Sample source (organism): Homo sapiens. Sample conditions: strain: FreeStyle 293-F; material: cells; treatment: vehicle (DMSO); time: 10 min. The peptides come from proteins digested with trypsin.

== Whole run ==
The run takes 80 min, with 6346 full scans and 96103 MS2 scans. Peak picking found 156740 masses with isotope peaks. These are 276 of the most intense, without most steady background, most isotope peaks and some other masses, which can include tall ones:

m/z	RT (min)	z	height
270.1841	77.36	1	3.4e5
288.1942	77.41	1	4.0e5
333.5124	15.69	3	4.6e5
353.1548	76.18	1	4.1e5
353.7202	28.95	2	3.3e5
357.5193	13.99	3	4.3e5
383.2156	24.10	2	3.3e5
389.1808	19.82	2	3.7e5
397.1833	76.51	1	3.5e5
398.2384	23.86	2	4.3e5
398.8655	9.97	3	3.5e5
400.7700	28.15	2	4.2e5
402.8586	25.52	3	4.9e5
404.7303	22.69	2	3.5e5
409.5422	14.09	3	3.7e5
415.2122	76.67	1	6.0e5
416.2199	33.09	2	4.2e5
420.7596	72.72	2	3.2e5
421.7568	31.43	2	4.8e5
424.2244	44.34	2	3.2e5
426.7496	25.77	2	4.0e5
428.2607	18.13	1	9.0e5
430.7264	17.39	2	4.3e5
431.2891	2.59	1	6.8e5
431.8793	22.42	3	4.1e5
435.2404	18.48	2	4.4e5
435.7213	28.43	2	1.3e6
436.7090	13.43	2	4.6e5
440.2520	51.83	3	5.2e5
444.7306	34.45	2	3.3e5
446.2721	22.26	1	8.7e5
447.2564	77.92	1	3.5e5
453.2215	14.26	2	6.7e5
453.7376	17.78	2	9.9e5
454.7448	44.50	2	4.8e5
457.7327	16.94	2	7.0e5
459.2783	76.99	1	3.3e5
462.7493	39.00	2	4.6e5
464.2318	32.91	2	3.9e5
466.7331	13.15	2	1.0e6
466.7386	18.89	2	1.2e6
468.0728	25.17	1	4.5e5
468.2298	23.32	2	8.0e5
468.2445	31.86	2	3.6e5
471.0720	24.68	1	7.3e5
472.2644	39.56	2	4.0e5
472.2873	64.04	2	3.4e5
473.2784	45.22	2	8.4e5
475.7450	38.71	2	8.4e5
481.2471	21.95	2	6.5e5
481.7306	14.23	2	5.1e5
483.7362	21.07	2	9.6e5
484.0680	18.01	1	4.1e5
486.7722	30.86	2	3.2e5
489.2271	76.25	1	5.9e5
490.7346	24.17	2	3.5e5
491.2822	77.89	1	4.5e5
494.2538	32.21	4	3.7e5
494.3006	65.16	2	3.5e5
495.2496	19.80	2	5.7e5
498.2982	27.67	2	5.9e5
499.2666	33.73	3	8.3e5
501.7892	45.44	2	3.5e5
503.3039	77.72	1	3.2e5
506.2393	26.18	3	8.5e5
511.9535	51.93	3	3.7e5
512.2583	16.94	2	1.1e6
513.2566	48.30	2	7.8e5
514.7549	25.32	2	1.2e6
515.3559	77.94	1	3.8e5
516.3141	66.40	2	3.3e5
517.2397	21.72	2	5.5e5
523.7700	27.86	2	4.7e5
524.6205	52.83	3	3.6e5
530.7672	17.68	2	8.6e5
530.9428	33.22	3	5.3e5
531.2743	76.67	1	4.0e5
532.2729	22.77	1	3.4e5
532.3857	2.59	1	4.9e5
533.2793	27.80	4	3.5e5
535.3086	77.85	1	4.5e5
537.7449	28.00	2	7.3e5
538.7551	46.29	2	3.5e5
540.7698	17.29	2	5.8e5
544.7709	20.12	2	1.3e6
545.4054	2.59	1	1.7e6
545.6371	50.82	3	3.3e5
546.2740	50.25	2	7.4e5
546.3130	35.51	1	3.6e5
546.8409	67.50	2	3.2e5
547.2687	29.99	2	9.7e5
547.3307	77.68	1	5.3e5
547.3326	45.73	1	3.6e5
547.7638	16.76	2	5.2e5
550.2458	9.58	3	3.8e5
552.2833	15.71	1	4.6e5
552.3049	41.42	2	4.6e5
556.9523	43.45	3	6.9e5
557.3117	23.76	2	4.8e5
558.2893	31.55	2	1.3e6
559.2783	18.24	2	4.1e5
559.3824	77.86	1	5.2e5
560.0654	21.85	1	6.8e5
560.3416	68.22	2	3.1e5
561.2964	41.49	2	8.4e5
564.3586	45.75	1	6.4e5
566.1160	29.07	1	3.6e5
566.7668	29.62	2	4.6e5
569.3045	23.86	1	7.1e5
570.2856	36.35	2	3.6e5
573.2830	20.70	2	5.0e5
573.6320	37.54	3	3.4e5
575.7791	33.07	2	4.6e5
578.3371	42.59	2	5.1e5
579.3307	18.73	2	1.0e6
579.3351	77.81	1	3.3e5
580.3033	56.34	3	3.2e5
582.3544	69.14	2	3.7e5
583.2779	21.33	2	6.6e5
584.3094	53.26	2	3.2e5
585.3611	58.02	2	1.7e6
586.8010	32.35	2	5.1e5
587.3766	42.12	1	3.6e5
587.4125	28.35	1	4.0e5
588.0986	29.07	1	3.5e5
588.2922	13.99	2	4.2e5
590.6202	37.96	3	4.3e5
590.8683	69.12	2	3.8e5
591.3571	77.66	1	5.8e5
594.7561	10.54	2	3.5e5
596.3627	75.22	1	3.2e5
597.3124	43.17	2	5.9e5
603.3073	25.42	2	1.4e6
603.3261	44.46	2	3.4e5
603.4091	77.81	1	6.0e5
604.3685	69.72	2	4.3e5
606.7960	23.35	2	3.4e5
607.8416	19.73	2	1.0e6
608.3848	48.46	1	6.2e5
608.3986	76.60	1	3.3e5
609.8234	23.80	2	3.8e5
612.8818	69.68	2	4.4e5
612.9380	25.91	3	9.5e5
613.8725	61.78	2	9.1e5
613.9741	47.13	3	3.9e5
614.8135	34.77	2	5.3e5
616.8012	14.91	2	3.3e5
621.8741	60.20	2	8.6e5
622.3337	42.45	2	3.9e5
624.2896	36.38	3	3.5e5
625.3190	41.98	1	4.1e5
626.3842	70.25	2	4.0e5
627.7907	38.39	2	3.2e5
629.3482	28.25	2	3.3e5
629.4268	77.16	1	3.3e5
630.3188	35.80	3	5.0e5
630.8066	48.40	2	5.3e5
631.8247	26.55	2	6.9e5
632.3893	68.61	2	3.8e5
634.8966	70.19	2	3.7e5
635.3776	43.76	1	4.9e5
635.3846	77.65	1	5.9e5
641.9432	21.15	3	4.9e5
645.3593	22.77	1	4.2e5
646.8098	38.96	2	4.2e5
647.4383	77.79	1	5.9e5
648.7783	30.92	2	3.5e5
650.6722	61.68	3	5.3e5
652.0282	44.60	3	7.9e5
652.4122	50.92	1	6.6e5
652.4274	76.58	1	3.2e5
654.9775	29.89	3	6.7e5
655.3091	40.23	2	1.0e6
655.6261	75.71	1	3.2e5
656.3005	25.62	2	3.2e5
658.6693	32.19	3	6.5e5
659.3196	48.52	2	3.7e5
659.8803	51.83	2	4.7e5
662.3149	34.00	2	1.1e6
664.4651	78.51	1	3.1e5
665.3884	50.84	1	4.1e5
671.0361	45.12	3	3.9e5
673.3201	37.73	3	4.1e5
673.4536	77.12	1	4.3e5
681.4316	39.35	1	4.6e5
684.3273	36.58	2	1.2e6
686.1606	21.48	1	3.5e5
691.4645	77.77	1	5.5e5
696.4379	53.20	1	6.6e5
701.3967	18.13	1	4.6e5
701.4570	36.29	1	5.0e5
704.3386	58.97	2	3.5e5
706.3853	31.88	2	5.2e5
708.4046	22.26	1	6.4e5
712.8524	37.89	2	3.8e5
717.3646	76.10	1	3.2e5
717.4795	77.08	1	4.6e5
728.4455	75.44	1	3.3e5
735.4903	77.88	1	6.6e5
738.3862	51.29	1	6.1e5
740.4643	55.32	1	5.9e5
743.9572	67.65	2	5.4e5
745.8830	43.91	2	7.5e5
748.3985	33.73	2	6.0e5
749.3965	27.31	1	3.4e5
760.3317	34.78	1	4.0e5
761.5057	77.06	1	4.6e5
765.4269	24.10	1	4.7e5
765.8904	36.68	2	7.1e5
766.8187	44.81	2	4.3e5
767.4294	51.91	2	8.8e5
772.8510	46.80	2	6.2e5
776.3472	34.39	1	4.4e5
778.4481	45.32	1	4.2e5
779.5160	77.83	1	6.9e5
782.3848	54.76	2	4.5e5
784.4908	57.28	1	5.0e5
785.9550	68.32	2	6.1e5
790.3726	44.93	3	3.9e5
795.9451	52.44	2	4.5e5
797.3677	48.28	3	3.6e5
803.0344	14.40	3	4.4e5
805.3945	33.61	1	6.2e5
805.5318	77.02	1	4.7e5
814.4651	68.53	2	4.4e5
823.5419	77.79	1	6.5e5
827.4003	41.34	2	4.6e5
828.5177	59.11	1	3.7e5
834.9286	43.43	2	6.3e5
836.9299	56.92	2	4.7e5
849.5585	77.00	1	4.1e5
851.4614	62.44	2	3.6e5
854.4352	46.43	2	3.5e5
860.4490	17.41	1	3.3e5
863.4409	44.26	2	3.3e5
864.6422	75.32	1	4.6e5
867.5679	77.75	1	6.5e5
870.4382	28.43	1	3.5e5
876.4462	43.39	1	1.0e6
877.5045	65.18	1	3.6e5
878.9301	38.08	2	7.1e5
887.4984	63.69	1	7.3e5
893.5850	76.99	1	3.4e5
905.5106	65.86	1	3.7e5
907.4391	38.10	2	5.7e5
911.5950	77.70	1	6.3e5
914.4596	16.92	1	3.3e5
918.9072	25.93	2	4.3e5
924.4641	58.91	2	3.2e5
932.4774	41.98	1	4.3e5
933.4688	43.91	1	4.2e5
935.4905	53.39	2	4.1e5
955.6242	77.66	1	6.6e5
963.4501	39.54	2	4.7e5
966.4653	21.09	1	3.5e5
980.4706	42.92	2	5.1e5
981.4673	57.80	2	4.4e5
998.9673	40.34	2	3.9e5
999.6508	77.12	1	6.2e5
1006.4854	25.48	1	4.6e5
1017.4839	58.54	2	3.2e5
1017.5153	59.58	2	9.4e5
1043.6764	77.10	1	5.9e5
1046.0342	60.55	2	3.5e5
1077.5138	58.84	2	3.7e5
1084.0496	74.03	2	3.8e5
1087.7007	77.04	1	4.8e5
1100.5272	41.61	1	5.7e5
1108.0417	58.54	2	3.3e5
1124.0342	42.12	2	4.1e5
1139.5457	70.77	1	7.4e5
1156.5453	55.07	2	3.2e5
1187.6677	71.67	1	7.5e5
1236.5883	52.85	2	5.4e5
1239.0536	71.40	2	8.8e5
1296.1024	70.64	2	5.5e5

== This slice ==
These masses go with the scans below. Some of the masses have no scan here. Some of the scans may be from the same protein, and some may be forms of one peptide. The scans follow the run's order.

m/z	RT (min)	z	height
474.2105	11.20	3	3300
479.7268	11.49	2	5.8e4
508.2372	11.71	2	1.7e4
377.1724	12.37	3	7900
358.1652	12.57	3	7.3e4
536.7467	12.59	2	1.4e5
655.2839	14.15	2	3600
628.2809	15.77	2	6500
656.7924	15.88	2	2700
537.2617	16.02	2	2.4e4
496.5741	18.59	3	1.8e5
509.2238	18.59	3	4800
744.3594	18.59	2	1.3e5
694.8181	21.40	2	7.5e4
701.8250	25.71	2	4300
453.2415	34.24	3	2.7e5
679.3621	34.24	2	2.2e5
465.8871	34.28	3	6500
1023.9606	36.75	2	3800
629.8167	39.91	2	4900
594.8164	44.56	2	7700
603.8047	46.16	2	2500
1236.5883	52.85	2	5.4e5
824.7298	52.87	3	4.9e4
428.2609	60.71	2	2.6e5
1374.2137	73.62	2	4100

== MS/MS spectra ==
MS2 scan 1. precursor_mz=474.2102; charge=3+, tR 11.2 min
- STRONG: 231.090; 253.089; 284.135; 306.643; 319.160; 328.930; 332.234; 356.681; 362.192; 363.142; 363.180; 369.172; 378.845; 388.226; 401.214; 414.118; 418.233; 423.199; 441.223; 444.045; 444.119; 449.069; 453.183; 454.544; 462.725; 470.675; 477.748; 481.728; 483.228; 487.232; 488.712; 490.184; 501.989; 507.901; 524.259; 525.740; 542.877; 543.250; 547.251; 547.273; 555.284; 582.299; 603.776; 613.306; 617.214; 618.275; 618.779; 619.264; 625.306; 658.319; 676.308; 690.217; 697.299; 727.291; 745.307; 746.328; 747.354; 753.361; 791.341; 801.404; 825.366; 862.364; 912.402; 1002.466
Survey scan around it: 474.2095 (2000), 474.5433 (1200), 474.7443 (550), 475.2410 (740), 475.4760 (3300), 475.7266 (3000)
Peak annotations: none
Sequence: unidentified

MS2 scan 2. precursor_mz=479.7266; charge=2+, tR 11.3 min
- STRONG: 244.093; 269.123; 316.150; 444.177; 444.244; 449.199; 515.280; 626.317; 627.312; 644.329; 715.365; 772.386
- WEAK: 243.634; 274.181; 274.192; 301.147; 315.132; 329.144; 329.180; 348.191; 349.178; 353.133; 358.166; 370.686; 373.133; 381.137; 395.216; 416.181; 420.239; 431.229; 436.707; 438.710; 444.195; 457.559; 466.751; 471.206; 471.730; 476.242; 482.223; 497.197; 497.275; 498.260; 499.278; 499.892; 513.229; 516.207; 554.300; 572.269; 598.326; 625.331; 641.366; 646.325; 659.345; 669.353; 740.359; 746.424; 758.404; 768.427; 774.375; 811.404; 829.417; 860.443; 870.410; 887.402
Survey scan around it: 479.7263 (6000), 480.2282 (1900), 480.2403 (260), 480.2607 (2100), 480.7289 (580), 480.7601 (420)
Peak annotations: 244.093 -> b3 | 315.132 -> b4 | 316.150 -> y3 | 329.144 -> int(GAEA) | 329.180 -> int(EAK) | 349.178 -> y7-H2O++ | 370.686 -> b8++ | 416.181 -> a5 | 444.177 -> b5 | 444.244 -> y4 | 471.206 -> p-NH3++ | 497.197 -> b6-H2O | 497.275 -> y5-H2O | 498.260 -> y5-NH3 | 515.280 -> y5 | 626.317 -> y6-H2O | 644.329 -> y6 | 715.365 -> y7 | 740.359 -> b8 | 772.386 -> y8 | 811.404 -> b9 | 887.402 -> y9
Sequence: ADGAEAKPAE
Match confidence: 99%
Close rivals: nothing close
Source protein: Myosin-9 (MYH9, P35579)

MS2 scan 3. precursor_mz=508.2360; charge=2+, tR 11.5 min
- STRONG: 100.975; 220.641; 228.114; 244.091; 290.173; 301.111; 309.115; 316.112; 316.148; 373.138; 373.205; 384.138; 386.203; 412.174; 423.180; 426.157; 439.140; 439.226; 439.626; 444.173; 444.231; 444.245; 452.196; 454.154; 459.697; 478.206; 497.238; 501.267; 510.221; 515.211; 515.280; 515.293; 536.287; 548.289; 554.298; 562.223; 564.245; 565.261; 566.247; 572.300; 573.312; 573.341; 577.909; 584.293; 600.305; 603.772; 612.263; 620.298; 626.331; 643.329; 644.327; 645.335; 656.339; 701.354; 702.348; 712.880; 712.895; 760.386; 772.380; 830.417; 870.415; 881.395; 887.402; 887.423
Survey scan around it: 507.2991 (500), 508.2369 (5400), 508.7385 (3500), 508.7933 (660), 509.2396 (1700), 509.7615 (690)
Relative to scan 2, this peptide measures about 57.02 Da heavier. The peaks in common include scan 2's y3, y4, y5, y6, y8 and y9. Moved by the same mass: scan 2's b3 to 301.111.
Peak annotations: 244.091 -> b2 | 301.111 -> b3 | 316.148 -> y3 | 444.245 -> y4 | 515.280 -> y5 | 644.327 -> y6 | 772.380 -> y8 | 887.402 -> y9
Sequence: [Carbamidomethyl]-ADGAEAKPAE
Match confidence: 70%
Close rivals: nothing close
Source protein: Myosin-9 (MYH9, P35579), if the peptide is right

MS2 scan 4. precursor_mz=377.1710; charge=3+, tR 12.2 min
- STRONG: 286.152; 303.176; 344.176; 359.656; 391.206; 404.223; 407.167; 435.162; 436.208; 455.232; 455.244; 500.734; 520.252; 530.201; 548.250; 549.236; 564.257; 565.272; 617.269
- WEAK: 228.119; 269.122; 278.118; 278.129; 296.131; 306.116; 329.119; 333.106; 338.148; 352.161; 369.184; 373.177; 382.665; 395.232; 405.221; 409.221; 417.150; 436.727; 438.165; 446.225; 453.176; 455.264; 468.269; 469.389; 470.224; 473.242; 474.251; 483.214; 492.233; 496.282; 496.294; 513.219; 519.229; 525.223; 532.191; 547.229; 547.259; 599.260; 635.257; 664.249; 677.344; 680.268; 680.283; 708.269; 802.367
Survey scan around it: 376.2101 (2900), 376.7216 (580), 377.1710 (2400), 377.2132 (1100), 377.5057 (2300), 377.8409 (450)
Peak annotations: 286.152 -> y2-NH3 | 303.176 -> y2 | 404.223 -> y3 | 435.162 -> b3-H2O | 436.208 -> y6++ | 453.176 -> b3 | 500.734 -> y7++ | 547.229 -> y4-NH3 | 548.250 -> b4-H2O | 564.257 -> y4 | 677.344 -> y5 | 708.269 -> b5-H2O
Sequence: EEH[Carbamidomethyl]LC[Carbamidomethyl]TQR
Match confidence: 60%
Close rivals: [Carbamidomethyl]-EEHLC[Carbamidomethyl]TQR (5%); EE[Carbamidomethyl]HLC[Carbamidomethyl]TQR (5%)
Source protein: Isoform 2 of Tropomyosin alpha-3 chain (TPM3, P06753-2), if the peptide is right

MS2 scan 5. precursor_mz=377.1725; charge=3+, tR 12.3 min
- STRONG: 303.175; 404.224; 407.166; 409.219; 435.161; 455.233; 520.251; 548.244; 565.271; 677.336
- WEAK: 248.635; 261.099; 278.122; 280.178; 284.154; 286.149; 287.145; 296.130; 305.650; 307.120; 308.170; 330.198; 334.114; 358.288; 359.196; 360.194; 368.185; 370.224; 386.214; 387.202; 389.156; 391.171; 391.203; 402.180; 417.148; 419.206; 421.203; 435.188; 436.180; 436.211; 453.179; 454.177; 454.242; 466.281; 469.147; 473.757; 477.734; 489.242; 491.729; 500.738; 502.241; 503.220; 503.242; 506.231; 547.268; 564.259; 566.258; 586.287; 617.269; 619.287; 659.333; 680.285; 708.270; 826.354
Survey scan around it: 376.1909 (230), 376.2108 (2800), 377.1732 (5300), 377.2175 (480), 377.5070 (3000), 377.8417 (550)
Peak annotations: 280.178 -> int(H[Carbamidomethyl]L-CO) | 286.149 -> y2-NH3 | 303.175 -> y2 | 308.170 -> int(H[Carbamidomethyl]L) | 386.214 -> y3-H2O | 387.202 -> y3-NH3 | 404.224 -> y3 | 435.161 -> b3-H2O | 436.211 -> y6++ | 453.179 -> b3 | 491.729 -> y7-H2O++ | 500.738 -> y7++ | 548.244 -> b4-H2O | 564.259 -> y4 | 566.258 -> b4 | 659.333 -> y5-H2O | 677.336 -> y5 | 708.270 -> b5-H2O
Sequence: EEH[Carbamidomethyl]LC[Carbamidomethyl]TQR
Match confidence: 70%
Close rivals: nothing close
Source protein: Isoform 2 of Tropomyosin alpha-3 chain (TPM3, P06753-2), if the peptide is right

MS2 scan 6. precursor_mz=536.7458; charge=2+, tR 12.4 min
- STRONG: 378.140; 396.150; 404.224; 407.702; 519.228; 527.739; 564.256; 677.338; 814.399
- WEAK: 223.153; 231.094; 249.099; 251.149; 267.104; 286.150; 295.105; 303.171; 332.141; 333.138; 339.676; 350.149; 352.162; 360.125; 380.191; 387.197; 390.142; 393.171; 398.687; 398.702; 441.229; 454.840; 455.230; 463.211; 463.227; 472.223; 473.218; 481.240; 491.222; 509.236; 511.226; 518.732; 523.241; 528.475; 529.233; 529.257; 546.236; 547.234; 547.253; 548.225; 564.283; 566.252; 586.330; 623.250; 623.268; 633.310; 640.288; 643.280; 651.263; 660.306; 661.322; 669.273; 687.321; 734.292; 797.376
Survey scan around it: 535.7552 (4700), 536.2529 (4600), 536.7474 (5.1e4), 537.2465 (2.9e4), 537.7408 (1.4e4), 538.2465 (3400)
Peak annotations: 231.094 -> a2 | 251.149 -> int(HL) | 286.150 -> y2-NH3 | 378.140 -> b3-H2O | 380.191 -> int(EHL) | 387.197 -> y3-NH3 | 390.142 -> int(C[Carbamidomethyl]TQ) | 396.150 -> b3 | 398.702 -> y6-H2O++ | 404.224 -> y3 | 407.702 -> y6++ | 472.223 -> y7++ | 481.240 -> a4 | 491.222 -> b4-H2O | 509.236 -> b4 | 527.739 -> p-H2O++ | 547.234 -> y4-NH3 | 564.256 -> y4 | 660.306 -> y5-NH3 | 669.273 -> b5 | 677.338 -> y5 | 797.376 -> y6-NH3 | 814.399 -> y6
Sequence: EEHLC[Carbamidomethyl]TQR
Match confidence: 99%
Close rivals: nothing close
Source protein: Isoform 2 of Tropomyosin alpha-3 chain (TPM3, P06753-2)

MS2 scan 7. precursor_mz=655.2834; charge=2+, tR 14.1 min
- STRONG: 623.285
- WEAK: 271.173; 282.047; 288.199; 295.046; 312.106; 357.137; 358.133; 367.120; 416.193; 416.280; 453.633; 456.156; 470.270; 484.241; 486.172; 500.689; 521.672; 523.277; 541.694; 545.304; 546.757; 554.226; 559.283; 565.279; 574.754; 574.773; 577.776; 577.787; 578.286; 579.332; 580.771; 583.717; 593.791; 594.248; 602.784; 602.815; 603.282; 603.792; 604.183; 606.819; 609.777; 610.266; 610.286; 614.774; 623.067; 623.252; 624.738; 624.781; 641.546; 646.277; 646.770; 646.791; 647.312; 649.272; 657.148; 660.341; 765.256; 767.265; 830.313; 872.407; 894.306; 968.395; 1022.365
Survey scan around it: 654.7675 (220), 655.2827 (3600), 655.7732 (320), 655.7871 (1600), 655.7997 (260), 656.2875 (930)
Peak annotations: none
Sequence: unknown

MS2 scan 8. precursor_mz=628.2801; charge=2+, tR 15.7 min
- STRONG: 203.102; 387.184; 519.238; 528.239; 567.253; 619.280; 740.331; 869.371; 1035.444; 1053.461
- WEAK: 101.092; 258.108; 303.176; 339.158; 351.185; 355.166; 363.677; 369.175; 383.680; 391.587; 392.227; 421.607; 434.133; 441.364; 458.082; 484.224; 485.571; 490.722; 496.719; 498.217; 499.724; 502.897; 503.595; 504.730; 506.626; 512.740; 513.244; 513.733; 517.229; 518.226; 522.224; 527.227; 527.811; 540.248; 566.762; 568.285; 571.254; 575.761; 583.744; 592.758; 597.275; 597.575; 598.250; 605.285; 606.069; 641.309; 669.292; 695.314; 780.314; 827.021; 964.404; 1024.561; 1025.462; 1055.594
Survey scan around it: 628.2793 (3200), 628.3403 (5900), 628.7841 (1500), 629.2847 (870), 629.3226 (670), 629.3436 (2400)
Peak annotations: 203.102 -> y2 | 258.108 -> b3 | 355.166 -> b4 | 369.175 -> y4-H2O | 387.184 -> y4 | 490.722 -> y10-H2O++ | 498.217 -> y5-H2O | 499.724 -> y10++ | 518.226 -> b11-H2O++ | 519.238 -> y11-H2O++ | 527.227 -> b11++ | 528.239 -> y11++ | 566.762 -> b12-H2O++ | 567.253 -> b12-NH3++ | 568.285 -> b6 | 575.761 -> b12++ | 592.758 -> y12++ | 619.280 -> p-H2O++ | 740.331 -> b8 | 869.371 -> b9 | 1025.462 -> a11 | 1035.444 -> b11-H2O | 1053.461 -> b11
Sequence: AEGPGRGDEPSPS
Match confidence: 99%
Close rivals: nothing close
Source protein: ATPase family AAA domain-containing protein 3A (ATAD3A, Q9NVI7)

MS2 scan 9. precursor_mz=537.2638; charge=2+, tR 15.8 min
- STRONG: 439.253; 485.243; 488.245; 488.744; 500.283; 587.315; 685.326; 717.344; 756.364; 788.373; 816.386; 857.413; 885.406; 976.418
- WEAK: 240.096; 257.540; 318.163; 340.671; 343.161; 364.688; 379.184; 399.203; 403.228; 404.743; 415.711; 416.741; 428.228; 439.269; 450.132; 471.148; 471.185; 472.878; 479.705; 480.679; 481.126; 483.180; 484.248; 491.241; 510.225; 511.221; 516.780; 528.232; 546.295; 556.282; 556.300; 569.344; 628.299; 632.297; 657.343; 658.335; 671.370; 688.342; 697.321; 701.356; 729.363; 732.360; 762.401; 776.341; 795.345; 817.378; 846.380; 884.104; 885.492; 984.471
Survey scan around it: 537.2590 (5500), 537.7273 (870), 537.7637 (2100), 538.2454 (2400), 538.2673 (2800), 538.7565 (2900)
Peak annotations: 318.163 -> y3 | 343.161 -> b6++ | 485.243 -> b4 | 556.282 -> b5 | 685.326 -> b6 | 717.344 -> y7 | 756.364 -> b7 | 846.380 -> y8 | 857.413 -> a8 | 885.406 -> b8 | 984.471 -> b9
Sequence: AREQAEAEVA
Match confidence: 99%
Close rivals: nothing close
Source protein: Isoform 2 of Tropomyosin alpha-3 chain (TPM3, P06753-2) (or a close relative)

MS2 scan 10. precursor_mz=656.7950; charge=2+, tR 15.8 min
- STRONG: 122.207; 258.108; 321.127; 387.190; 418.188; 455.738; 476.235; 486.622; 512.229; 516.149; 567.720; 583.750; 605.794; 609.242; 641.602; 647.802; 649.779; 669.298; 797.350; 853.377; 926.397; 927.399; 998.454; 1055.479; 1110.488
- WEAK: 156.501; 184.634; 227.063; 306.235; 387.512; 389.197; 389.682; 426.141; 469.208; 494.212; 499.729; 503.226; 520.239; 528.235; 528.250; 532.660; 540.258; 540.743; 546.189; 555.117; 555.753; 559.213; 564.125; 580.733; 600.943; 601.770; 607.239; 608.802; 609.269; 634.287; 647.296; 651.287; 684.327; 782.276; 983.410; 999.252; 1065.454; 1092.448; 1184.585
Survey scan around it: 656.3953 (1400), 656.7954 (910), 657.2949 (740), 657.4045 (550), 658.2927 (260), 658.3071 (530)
Against scan 8, this peptide measures about 57.03 Da heavier. The peaks in common include scan 8's y4, y10++ and y11++. Moved by the same mass, divided by the ion's charge: scan 8's b8 to 797.350, b9 to 926.397, b11 to 1110.488, b11++ to 555.753.
Peak annotations: 258.108 -> b2 | 387.190 -> y4 | 469.208 -> b5 | 499.729 -> y10++ | 503.226 -> b10-H2O++ | 512.229 -> b10++ | 528.235 -> y11++ | 555.753 -> b11++ | 583.750 -> y12-H2O++ | 797.350 -> b8 | 926.397 -> b9 | 927.399 -> b9 isotope | 998.454 -> y10 | 1055.479 -> y11 | 1110.488 -> b11
Sequence: [Carbamidomethyl]-AEGPGRGDEPSPS
Match confidence: 65%
Close rivals: AE[Carbamidomethyl]GPGRGDEPSPS (5%)
Source protein: ATPase family AAA domain-containing protein 3A (ATAD3A, Q9NVI7), if the peptide is right

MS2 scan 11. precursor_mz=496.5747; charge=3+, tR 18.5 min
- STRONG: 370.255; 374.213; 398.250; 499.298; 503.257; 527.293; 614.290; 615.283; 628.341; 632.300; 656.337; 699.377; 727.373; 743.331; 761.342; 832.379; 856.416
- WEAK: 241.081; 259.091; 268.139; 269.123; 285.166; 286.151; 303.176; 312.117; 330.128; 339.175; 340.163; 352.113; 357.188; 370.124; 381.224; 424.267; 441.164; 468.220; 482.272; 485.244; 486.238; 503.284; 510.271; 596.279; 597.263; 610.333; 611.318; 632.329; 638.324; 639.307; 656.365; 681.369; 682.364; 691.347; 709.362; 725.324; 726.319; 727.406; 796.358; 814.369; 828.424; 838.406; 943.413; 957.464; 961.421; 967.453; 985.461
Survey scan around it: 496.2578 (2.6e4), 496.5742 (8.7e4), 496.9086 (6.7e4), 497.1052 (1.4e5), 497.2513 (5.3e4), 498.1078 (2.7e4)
Peak annotations: 241.081 -> int(EE-H2O) | 259.091 -> int(EE) | 268.139 -> b2-NH3 | 285.166 -> b2 | 286.151 -> y2-NH3 | 303.176 -> y2 | 312.117 -> int(EEA-H2O) | 330.128 -> int(EEA) | 357.188 -> y3-NH3 | 370.255 -> a3 | 374.213 -> y3 | 381.224 -> b3-NH3 | 398.250 -> b3 | 485.244 -> y4-H2O | 499.298 -> a4 | 503.257 -> y4 | 510.271 -> b4-NH3 | 527.293 -> b4 | 614.290 -> y5-H2O | 628.341 -> a5 | 632.300 -> y5 | 638.324 -> b5-H2O | 639.307 -> b5-NH3 | 656.337 -> b5 | 699.377 -> a6 | 709.362 -> b6-H2O | 727.373 -> b6 | 743.331 -> y6-H2O | 761.342 -> y6 | 814.369 -> y7-H2O | 828.424 -> a7 | 832.379 -> y7 | 838.406 -> b7-H2O | 856.416 -> b7 | 943.413 -> y8-H2O | 957.464 -> a8 | 961.421 -> y8 | 967.453 -> b8-H2O | 985.461 -> b8
Sequence: RQLEEAEEEAQR
Match confidence: 99%
Close rivals: nothing close
Source protein: Myosin-9 (MYH9, P35579)

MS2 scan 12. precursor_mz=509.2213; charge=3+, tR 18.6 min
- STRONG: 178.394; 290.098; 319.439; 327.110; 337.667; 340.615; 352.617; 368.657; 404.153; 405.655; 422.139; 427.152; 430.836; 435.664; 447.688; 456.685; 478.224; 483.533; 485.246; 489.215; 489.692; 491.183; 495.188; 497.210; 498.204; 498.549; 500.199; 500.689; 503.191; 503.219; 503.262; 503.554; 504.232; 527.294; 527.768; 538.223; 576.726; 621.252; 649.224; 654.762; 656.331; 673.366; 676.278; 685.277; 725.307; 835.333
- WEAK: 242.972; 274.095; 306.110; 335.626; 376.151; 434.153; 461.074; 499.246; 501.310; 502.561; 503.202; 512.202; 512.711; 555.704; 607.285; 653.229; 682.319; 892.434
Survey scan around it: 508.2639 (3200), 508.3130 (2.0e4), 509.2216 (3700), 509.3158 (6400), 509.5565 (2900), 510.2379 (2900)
Relative to scan 11, this peptide measures about 37.94 Da heavier. Shared peaks include that scan's b4, b5 and y4.
Peak annotations: 427.152 -> y7-NH3++ | 435.664 -> y7++ | 447.688 -> b7++ | 485.246 -> y4-H2O | 491.183 -> y8-H2O++ | 503.202 -> b8-H2O++ | 503.219 -> p-H2O+++ | 503.262 -> y4 | 503.554 -> p-NH3+++ | 512.202 -> b8++ | 527.294 -> b4 | 555.704 -> y9-H2O++ | 576.726 -> b9++ | 621.252 -> y10++ | 656.331 -> b5 | 676.278 -> b11++ | 685.277 -> y11++
Sequence: RQLEEAEEEAQR and a calcium ion in place of two protons (+37.947 Da), position not fixed by the fragments
Match confidence: 90%
Close rivals: nothing close
Source protein: Myosin-9 (MYH9, P35579)

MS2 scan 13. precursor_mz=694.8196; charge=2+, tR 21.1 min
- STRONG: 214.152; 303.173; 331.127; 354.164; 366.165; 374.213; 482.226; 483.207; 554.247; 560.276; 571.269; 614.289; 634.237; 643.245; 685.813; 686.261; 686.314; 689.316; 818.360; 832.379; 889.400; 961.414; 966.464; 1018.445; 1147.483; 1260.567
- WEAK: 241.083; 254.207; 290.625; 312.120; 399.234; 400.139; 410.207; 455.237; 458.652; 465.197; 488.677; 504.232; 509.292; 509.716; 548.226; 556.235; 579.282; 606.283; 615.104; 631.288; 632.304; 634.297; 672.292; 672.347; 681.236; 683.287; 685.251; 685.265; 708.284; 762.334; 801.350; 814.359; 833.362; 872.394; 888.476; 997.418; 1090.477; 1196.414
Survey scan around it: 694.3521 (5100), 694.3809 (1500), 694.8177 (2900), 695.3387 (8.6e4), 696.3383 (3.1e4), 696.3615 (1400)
Peak annotations: 214.152 -> a2 | 303.173 -> y2 | 354.164 -> b3-NH3 | 374.213 -> y3 | 482.226 -> b4-H2O | 483.207 -> b4-NH3 | 554.247 -> b5-NH3 | 560.276 -> y4 | 571.269 -> b5 | 672.292 -> y5-NH3 | 683.287 -> b6-NH3 | 685.813 -> p-H2O++ | 686.314 -> p-H2O++ isotope | 689.316 -> y5 | 818.360 -> y6 | 889.400 -> y7 | 1018.445 -> y8 | 1147.483 -> y9 | 1260.567 -> y10
Sequence: QLEEAEEE[Carbamidomethyl]AQR
Match confidence: 75%
Close rivals: nothing close
Source protein: Myosin-9 (MYH9, P35579), if the peptide is right

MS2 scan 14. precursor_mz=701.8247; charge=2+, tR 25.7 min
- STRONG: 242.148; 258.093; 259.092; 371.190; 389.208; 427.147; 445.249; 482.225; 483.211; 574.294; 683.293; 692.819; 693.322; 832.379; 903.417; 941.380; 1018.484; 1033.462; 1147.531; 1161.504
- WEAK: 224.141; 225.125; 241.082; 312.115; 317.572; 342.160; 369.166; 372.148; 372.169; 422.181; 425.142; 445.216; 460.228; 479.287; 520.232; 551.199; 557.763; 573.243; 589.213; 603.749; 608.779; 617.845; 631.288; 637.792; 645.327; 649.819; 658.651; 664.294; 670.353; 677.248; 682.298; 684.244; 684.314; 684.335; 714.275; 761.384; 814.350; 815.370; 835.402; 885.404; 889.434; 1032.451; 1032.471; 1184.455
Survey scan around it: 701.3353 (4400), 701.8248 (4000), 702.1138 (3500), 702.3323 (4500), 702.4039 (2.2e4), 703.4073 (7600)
Peak annotations: 224.141 -> b2-H2O | 225.125 -> b2-NH3 | 241.082 -> int(EE-H2O) | 242.148 -> b2 | 259.092 -> int(EE) | 371.190 -> b3 | 445.249 -> y4 | 482.225 -> b4-H2O | 483.211 -> b4-NH3 | 574.294 -> y5 | 637.792 -> y11++ | 682.298 -> b6-H2O | 683.293 -> b6-NH3 | 692.819 -> p-H2O++ | 693.322 -> p-NH3++ | 814.350 -> y7-H2O | 832.379 -> y7 | 885.404 -> y8-H2O | 903.417 -> y8 | 941.380 -> b8-NH3 | 1032.451 -> y9 | 1161.504 -> y10
Sequence: QLEEAEEEAQRA
Match confidence: 99%
Close rivals: nothing close
Source protein: Myosin-9 (MYH9, P35579)

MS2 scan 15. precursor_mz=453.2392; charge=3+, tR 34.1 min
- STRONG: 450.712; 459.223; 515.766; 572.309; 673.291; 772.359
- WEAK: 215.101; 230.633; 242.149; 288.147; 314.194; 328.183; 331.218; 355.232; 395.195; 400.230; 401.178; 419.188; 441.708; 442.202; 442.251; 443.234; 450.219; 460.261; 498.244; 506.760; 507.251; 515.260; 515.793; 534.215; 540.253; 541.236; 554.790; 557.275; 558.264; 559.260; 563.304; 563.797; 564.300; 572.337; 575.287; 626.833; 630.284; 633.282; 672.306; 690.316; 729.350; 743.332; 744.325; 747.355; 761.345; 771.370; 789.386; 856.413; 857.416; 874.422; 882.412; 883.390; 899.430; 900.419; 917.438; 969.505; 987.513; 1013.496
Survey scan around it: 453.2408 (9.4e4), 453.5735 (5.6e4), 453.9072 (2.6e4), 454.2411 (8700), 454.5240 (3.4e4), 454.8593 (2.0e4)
Peak annotations: 215.101 -> b2 | 230.633 -> y3++ | 242.149 -> int(LQ) | 288.147 -> y4++ | 314.194 -> y2-NH3 | 328.183 -> b3 | 331.218 -> y2 | 355.232 -> int(LLQ) | 395.195 -> y6++ | 401.178 -> int(DER) | 442.251 -> y3-H2O | 443.234 -> y3-NH3 | 450.219 -> y7-H2O++ | 450.712 -> y7-NH3++ | 459.223 -> y7++ | 460.261 -> y3 | 506.760 -> y8-H2O++ | 507.251 -> y8-NH3++ | 515.766 -> y8++ | 557.275 -> y4-H2O | 558.264 -> y4-NH3 | 563.304 -> y9-H2O++ | 563.797 -> y9-NH3++ | 564.300 -> y9-NH3++ isotope | 572.309 -> y9++ | 575.287 -> y4 | 672.306 -> y5-H2O | 673.291 -> y5-NH3 | 690.316 -> y5 | 771.370 -> y6-H2O | 772.359 -> y6-NH3 | 789.386 -> y6 | 899.430 -> y7-H2O | 900.419 -> y7-NH3 | 917.438 -> y7 | 1013.496 -> y8-NH3
Sequence: DVLLQVDDERR
Match confidence: 99%
Close rivals: nothing close
Source protein: Myosin-9 (MYH9, P35579)

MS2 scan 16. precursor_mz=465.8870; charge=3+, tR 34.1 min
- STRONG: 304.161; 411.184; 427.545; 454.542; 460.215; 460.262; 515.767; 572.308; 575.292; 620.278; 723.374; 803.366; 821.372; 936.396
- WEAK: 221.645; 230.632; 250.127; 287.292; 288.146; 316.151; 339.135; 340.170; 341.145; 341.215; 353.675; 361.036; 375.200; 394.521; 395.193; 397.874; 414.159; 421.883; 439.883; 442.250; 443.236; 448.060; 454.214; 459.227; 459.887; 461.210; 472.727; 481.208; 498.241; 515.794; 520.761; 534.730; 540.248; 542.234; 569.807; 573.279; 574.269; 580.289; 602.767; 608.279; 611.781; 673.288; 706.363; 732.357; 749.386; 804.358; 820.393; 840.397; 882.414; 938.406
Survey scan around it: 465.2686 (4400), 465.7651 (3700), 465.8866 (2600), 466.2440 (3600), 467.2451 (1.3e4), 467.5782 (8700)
Against scan 15, the neutral mass is about 37.94 Da heavier. The peaks in common include scan 15's y3, y3++, y4, y4++, y6++, y7++, y8++ and y9++.
Peak annotations: 230.632 -> y3++ | 288.146 -> y4++ | 341.215 -> int(LQV) | 395.193 -> y6++ | 442.250 -> y3-H2O | 443.236 -> y3-NH3 | 459.227 -> y7++ | 459.887 -> p-H2O+++ | 460.215 -> p-NH3+++ | 460.262 -> y3 | 461.210 -> b4-H2O | 515.767 -> y8++ | 572.308 -> y9++ | 575.292 -> y4 | 602.767 -> b10-NH3++ | 673.288 -> y5-NH3 | 803.366 -> b7-H2O | 804.358 -> b7-NH3 | 821.372 -> b7 | 936.396 -> b8
Sequence: DVLLQVDDERR plus a calcium ion in place of two protons (+37.947 Da), site not determined
Match confidence: 90%
Close rivals: nothing close
Source protein: Myosin-9 (MYH9, P35579)

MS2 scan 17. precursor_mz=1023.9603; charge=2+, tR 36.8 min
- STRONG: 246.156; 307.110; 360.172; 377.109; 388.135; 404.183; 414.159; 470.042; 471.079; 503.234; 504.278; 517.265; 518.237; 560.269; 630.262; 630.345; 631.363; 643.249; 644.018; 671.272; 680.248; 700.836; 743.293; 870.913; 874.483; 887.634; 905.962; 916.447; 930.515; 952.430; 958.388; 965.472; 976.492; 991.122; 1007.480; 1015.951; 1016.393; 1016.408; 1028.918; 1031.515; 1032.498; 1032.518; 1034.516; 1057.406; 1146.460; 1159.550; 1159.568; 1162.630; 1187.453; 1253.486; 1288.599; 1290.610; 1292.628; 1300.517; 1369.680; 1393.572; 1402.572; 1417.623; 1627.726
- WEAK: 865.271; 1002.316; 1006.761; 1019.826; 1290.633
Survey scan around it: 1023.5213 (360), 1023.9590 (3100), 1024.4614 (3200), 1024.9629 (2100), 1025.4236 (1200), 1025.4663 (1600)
Peak annotations: 388.135 -> b3 | 404.183 -> y3 | 517.265 -> y4 | 630.262 -> b5 | 630.345 -> y5 | 1016.408 -> b8 | 1031.515 -> y9 | 1159.568 -> y10 | 1187.453 -> b10 | 1288.599 -> y11 | 1417.623 -> y12
Sequence: EEELEEEQGNTELINDR
Match confidence: 99%
Close rivals: nothing close
Source protein: Myosin-9 (MYH9, P35579)

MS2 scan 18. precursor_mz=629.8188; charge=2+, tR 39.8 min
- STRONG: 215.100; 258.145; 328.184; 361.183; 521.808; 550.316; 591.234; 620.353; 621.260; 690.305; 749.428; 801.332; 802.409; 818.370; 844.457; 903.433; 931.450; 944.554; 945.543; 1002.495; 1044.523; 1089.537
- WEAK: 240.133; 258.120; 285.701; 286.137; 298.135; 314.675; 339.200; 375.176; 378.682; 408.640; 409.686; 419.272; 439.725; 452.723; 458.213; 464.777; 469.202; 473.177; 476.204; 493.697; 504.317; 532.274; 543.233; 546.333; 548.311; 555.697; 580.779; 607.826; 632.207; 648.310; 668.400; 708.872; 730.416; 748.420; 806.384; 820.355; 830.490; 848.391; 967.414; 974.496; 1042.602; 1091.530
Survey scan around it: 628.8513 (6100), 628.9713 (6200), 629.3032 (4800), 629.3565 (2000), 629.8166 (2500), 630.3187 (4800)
Compared with scan 15, the neutral mass is about 99.07 Da lighter. The peaks in common include scan 15's b2 and b3. Moved by the same mass: scan 15's y3 to 361.183 (y2 here), y4 to 476.204 (y3 here), y5 to 591.234 (y4 here), y6 to 690.305 (y5 here), y7 to 818.370 (y6 here).
Peak annotations: 215.100 -> b2 | 328.184 -> b3 | 361.183 -> y2 | 409.686 -> y6++ | 476.204 -> y3 | 591.234 -> y4 | 668.400 -> b6 | 690.305 -> y5 | 801.332 -> y6-NH3 | 818.370 -> y6 | 931.450 -> y7 | 1044.523 -> y8
Sequence: DVLLQVDDE[Carbamidomethyl]R
Match confidence: 70%
Close rivals: nothing close
Source protein: Myosin-9 (MYH9, P35579), if the peptide is right

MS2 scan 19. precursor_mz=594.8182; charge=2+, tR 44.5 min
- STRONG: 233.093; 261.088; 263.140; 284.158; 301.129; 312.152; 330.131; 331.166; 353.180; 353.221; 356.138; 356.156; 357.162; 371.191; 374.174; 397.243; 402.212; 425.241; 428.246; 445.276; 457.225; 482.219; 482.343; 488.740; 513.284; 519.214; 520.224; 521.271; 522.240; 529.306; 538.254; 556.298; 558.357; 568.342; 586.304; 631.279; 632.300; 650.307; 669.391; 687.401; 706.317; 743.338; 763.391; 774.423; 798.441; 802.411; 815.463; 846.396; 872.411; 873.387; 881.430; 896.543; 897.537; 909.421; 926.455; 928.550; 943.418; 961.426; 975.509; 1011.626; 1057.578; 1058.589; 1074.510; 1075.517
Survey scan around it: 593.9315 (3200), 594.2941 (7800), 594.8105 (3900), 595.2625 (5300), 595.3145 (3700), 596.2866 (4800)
Peak annotations: none
Sequence: unknown

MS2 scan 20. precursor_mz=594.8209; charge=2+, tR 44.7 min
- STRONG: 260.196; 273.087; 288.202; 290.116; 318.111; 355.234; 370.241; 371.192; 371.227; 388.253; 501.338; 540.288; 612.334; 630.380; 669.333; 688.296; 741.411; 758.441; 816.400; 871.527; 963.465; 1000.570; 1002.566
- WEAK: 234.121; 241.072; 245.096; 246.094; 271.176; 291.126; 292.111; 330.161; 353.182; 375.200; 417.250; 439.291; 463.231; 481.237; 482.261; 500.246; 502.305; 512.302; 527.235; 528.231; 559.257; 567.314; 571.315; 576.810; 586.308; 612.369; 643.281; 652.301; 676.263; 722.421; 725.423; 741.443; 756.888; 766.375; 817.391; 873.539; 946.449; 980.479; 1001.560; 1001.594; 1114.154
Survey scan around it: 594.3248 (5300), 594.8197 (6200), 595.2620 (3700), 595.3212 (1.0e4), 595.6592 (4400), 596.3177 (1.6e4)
Peak annotations: 260.196 -> y2 | 290.116 -> a2 | 318.111 -> b2 | 353.182 -> int(ELQ-H2O) | 355.234 -> int(IQL) | 370.241 -> y3-H2O | 371.192 -> int(ELQ) | 371.227 -> y3-NH3 | 388.253 -> y3 | 501.338 -> y4 | 559.257 -> b4 | 586.308 -> p-NH3++ | 612.369 -> y5-H2O | 630.380 -> y5 | 688.296 -> b5 | 741.411 -> y6-NH3 | 758.441 -> y6 | 871.527 -> y7 | 1000.570 -> y8
Sequence: [Carbamidomethyl]-MELQEIQLK
Match confidence: 45%
Close rivals: [Carbamidomethyl]-MEIQEIQLK (45%)
Source protein: Isoform 2 of Tropomyosin alpha-3 chain (TPM3, P06753-2) (or a close relative)

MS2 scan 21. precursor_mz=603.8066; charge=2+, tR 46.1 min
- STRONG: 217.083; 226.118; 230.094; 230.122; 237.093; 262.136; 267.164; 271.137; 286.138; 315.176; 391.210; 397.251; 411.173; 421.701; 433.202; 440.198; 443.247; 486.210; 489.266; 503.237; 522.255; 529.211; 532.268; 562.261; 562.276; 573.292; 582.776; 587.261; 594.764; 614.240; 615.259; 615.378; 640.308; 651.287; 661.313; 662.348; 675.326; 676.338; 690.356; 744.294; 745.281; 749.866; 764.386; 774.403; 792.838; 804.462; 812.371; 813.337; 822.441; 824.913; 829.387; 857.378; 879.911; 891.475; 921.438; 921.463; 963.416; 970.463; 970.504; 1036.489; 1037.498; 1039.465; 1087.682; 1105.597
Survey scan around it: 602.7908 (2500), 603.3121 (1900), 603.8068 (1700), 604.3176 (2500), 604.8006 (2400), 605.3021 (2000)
Peak annotations: 262.136 -> y2 | 286.138 -> b2 | 433.202 -> b3 | 489.266 -> y4 | 532.268 -> b4 | 675.326 -> y6 | 774.403 -> y7 | 921.463 -> y8 | 1036.489 -> y9 | 1037.498 -> y9 isotope
Sequence: [Carbamidomethyl]-IDFVGELNDK
Match confidence: 85%
Close rivals: nothing close
Source protein: Puromycin-sensitive aminopeptidase (NPEPPS, P55786) (or a close relative)

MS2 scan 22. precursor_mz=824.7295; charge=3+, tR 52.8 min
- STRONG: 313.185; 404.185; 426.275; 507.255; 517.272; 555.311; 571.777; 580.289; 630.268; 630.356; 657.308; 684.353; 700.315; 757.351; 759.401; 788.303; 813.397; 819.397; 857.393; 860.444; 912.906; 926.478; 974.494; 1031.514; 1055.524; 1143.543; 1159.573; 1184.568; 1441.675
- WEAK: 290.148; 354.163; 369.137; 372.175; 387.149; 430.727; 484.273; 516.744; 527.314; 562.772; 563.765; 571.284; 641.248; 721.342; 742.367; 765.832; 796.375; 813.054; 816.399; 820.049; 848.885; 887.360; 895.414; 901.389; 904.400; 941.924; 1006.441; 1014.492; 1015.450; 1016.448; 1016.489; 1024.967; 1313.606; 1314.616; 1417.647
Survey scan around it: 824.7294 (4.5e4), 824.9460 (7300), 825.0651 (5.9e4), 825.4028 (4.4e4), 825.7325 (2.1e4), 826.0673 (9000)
Against scan 17, the neutral mass is about 425.26 Da heavier. Shared peaks include that scan's y3, y4, y5, y9, y10 and y12. Moved by the same mass: scan 17's b3 to 813.397 (b7 here), b5 to 1055.524 (b9 here), b8 to 1441.675 (b12 here).
Peak annotations: 290.148 -> y2 | 313.185 -> b3 | 354.163 -> int(LEE-H2O) | 369.137 -> int(EEQ-H2O) | 372.175 -> int(LEE) | 387.149 -> int(EEQ) | 404.185 -> y3 | 426.275 -> b4 | 430.727 -> y7++ | 507.255 -> y9-H2O++ | 517.272 -> y4 | 527.314 -> a5 | 555.311 -> b5 | 571.284 -> y10-H2O++ | 571.777 -> y10-NH3++ | 580.289 -> y10++ | 630.356 -> y5 | 684.353 -> b6 | 700.315 -> y12-H2O++ | 742.367 -> y6-NH3 | 759.401 -> y6 | 796.375 -> b7-NH3 | 813.397 -> b7 | 860.444 -> y7 | 926.478 -> b8 | 974.494 -> y8 | 1014.492 -> y9-NH3 | 1015.450 -> y17-NH3++ | 1031.514 -> y9 | 1055.524 -> b9 | 1159.573 -> y10 | 1184.568 -> b10 | 1313.606 -> b11 | 1314.616 -> b11 isotope | 1417.647 -> y12 | 1441.675 -> b12
Sequence: IAQLEEELEEEQGNTELINDR
Match confidence: 99%
Close rivals: nothing close
Source protein: Myosin-9 (MYH9, P35579)

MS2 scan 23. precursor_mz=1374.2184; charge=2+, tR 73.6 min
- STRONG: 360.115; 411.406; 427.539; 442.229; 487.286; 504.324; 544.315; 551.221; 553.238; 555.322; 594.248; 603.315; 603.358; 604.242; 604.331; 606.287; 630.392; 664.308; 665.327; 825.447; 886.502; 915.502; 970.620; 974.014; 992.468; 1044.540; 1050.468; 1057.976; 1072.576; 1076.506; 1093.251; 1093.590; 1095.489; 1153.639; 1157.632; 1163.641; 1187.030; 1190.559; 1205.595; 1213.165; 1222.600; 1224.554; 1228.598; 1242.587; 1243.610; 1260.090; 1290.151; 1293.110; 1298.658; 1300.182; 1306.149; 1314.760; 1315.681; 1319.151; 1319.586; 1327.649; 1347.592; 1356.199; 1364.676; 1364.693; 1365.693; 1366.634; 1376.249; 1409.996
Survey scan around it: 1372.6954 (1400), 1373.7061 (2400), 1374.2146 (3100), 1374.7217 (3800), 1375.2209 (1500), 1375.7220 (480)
Peak annotations: 544.315 -> y4 | 551.221 -> b4 | 664.308 -> b5 | 915.502 -> y7 | 992.468 -> b8 | 1044.540 -> y8 | 1157.632 -> y9 | 1298.658 -> y11-NH3 | 1315.681 -> y11 | 1365.693 -> p-NH3++
Sequence: YC[Carbamidomethyl]VQLSQIQAQISALEEQ[Deamidated]LQQIR
Match confidence: 30%
Close rivals: YC[Carbamidomethyl]VQLSQIQAQISALEEQLQQIR isolated at M+1 (5%)
Source protein: Keratin, type I cytoskeletal 10 (KRT10, P13645) (or a close relative), a common contaminant, if the peptide is right

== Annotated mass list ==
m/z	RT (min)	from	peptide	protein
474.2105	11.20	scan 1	unknown	-
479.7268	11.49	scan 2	ADGAEAKPAE	MYH9
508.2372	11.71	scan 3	[Carbamidomethyl]-ADGAEAKPAE (uncertain)	MYH9, if the peptide is right
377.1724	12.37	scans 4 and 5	EEH[Carbamidomethyl]LC[Carbamidomethyl]TQR (uncertain)	TPM3, if the peptide is right
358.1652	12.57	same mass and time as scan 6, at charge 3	EEHLC[Carbamidomethyl]TQR	TPM3
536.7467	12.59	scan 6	EEHLC[Carbamidomethyl]TQR	TPM3
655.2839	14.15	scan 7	unknown	-
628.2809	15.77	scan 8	AEGPGRGDEPSPS	ATAD3A
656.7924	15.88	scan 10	[Carbamidomethyl]-AEGPGRGDEPSPS (uncertain)	ATAD3A, if the peptide is right
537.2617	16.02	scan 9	AREQAEAEVA	TPM3 (or a close relative)
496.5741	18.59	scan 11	RQLEEAEEEAQR	MYH9
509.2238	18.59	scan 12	RQLEEAEEEAQR with a calcium ion in place of two protons (+37.947 Da) (unlocalised)	MYH9
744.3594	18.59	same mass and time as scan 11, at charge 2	RQLEEAEEEAQR	MYH9
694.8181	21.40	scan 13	QLEEAEEE[Carbamidomethyl]AQR (uncertain)	MYH9, if the peptide is right
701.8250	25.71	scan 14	QLEEAEEEAQRA	MYH9
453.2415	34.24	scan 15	DVLLQVDDERR	MYH9
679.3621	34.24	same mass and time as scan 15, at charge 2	DVLLQVDDERR	MYH9
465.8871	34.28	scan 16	DVLLQVDDERR with a calcium ion in place of two protons (+37.947 Da); the site is not settled	MYH9
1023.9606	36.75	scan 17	EEELEEEQGNTELINDR	MYH9
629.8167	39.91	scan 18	DVLLQVDDE[Carbamidomethyl]R (uncertain)	MYH9, if the peptide is right
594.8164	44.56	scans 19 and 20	[Carbamidomethyl]-MELQEIQLK (I or L uncertain)	TPM3 (or a close relative)
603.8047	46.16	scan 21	[Carbamidomethyl]-IDFVGELNDK	NPEPPS (or a close relative)
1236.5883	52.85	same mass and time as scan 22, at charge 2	IAQLEEELEEEQGNTELINDR	MYH9
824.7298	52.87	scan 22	IAQLEEELEEEQGNTELINDR	MYH9
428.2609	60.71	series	likely a PEG-type polymer or detergent, one of a series with steps of C2H4O	-
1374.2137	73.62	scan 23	YC[Carbamidomethyl]VQLSQIQAQISALEEQ[Deamidated]LQQIR (only a guess)	KRT10 (or a close relative), a contaminant, if the peptide is right

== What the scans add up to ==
- Scans 2, 11, 12, 14, 15, 16, 17 and 22: 6 peptides of Myosin-9 (MYH9, P35579). These scans cover residues 1731-1751, 1846-1856, 1877-1889 and 1951-1960 of its 1960 residues. Scans 3, 13 and 18 may belong here too.
- Scans 6, 9 and 20: 3 peptides of Isoform 2 of Tropomyosin alpha-3 chain (TPM3, P06753-2). These scans cover residues 41-50, 105-113 and 229-236 of its 248 residues. 2 of the peptides could also come from a close relative. Scans 4 and 5 may belong here too.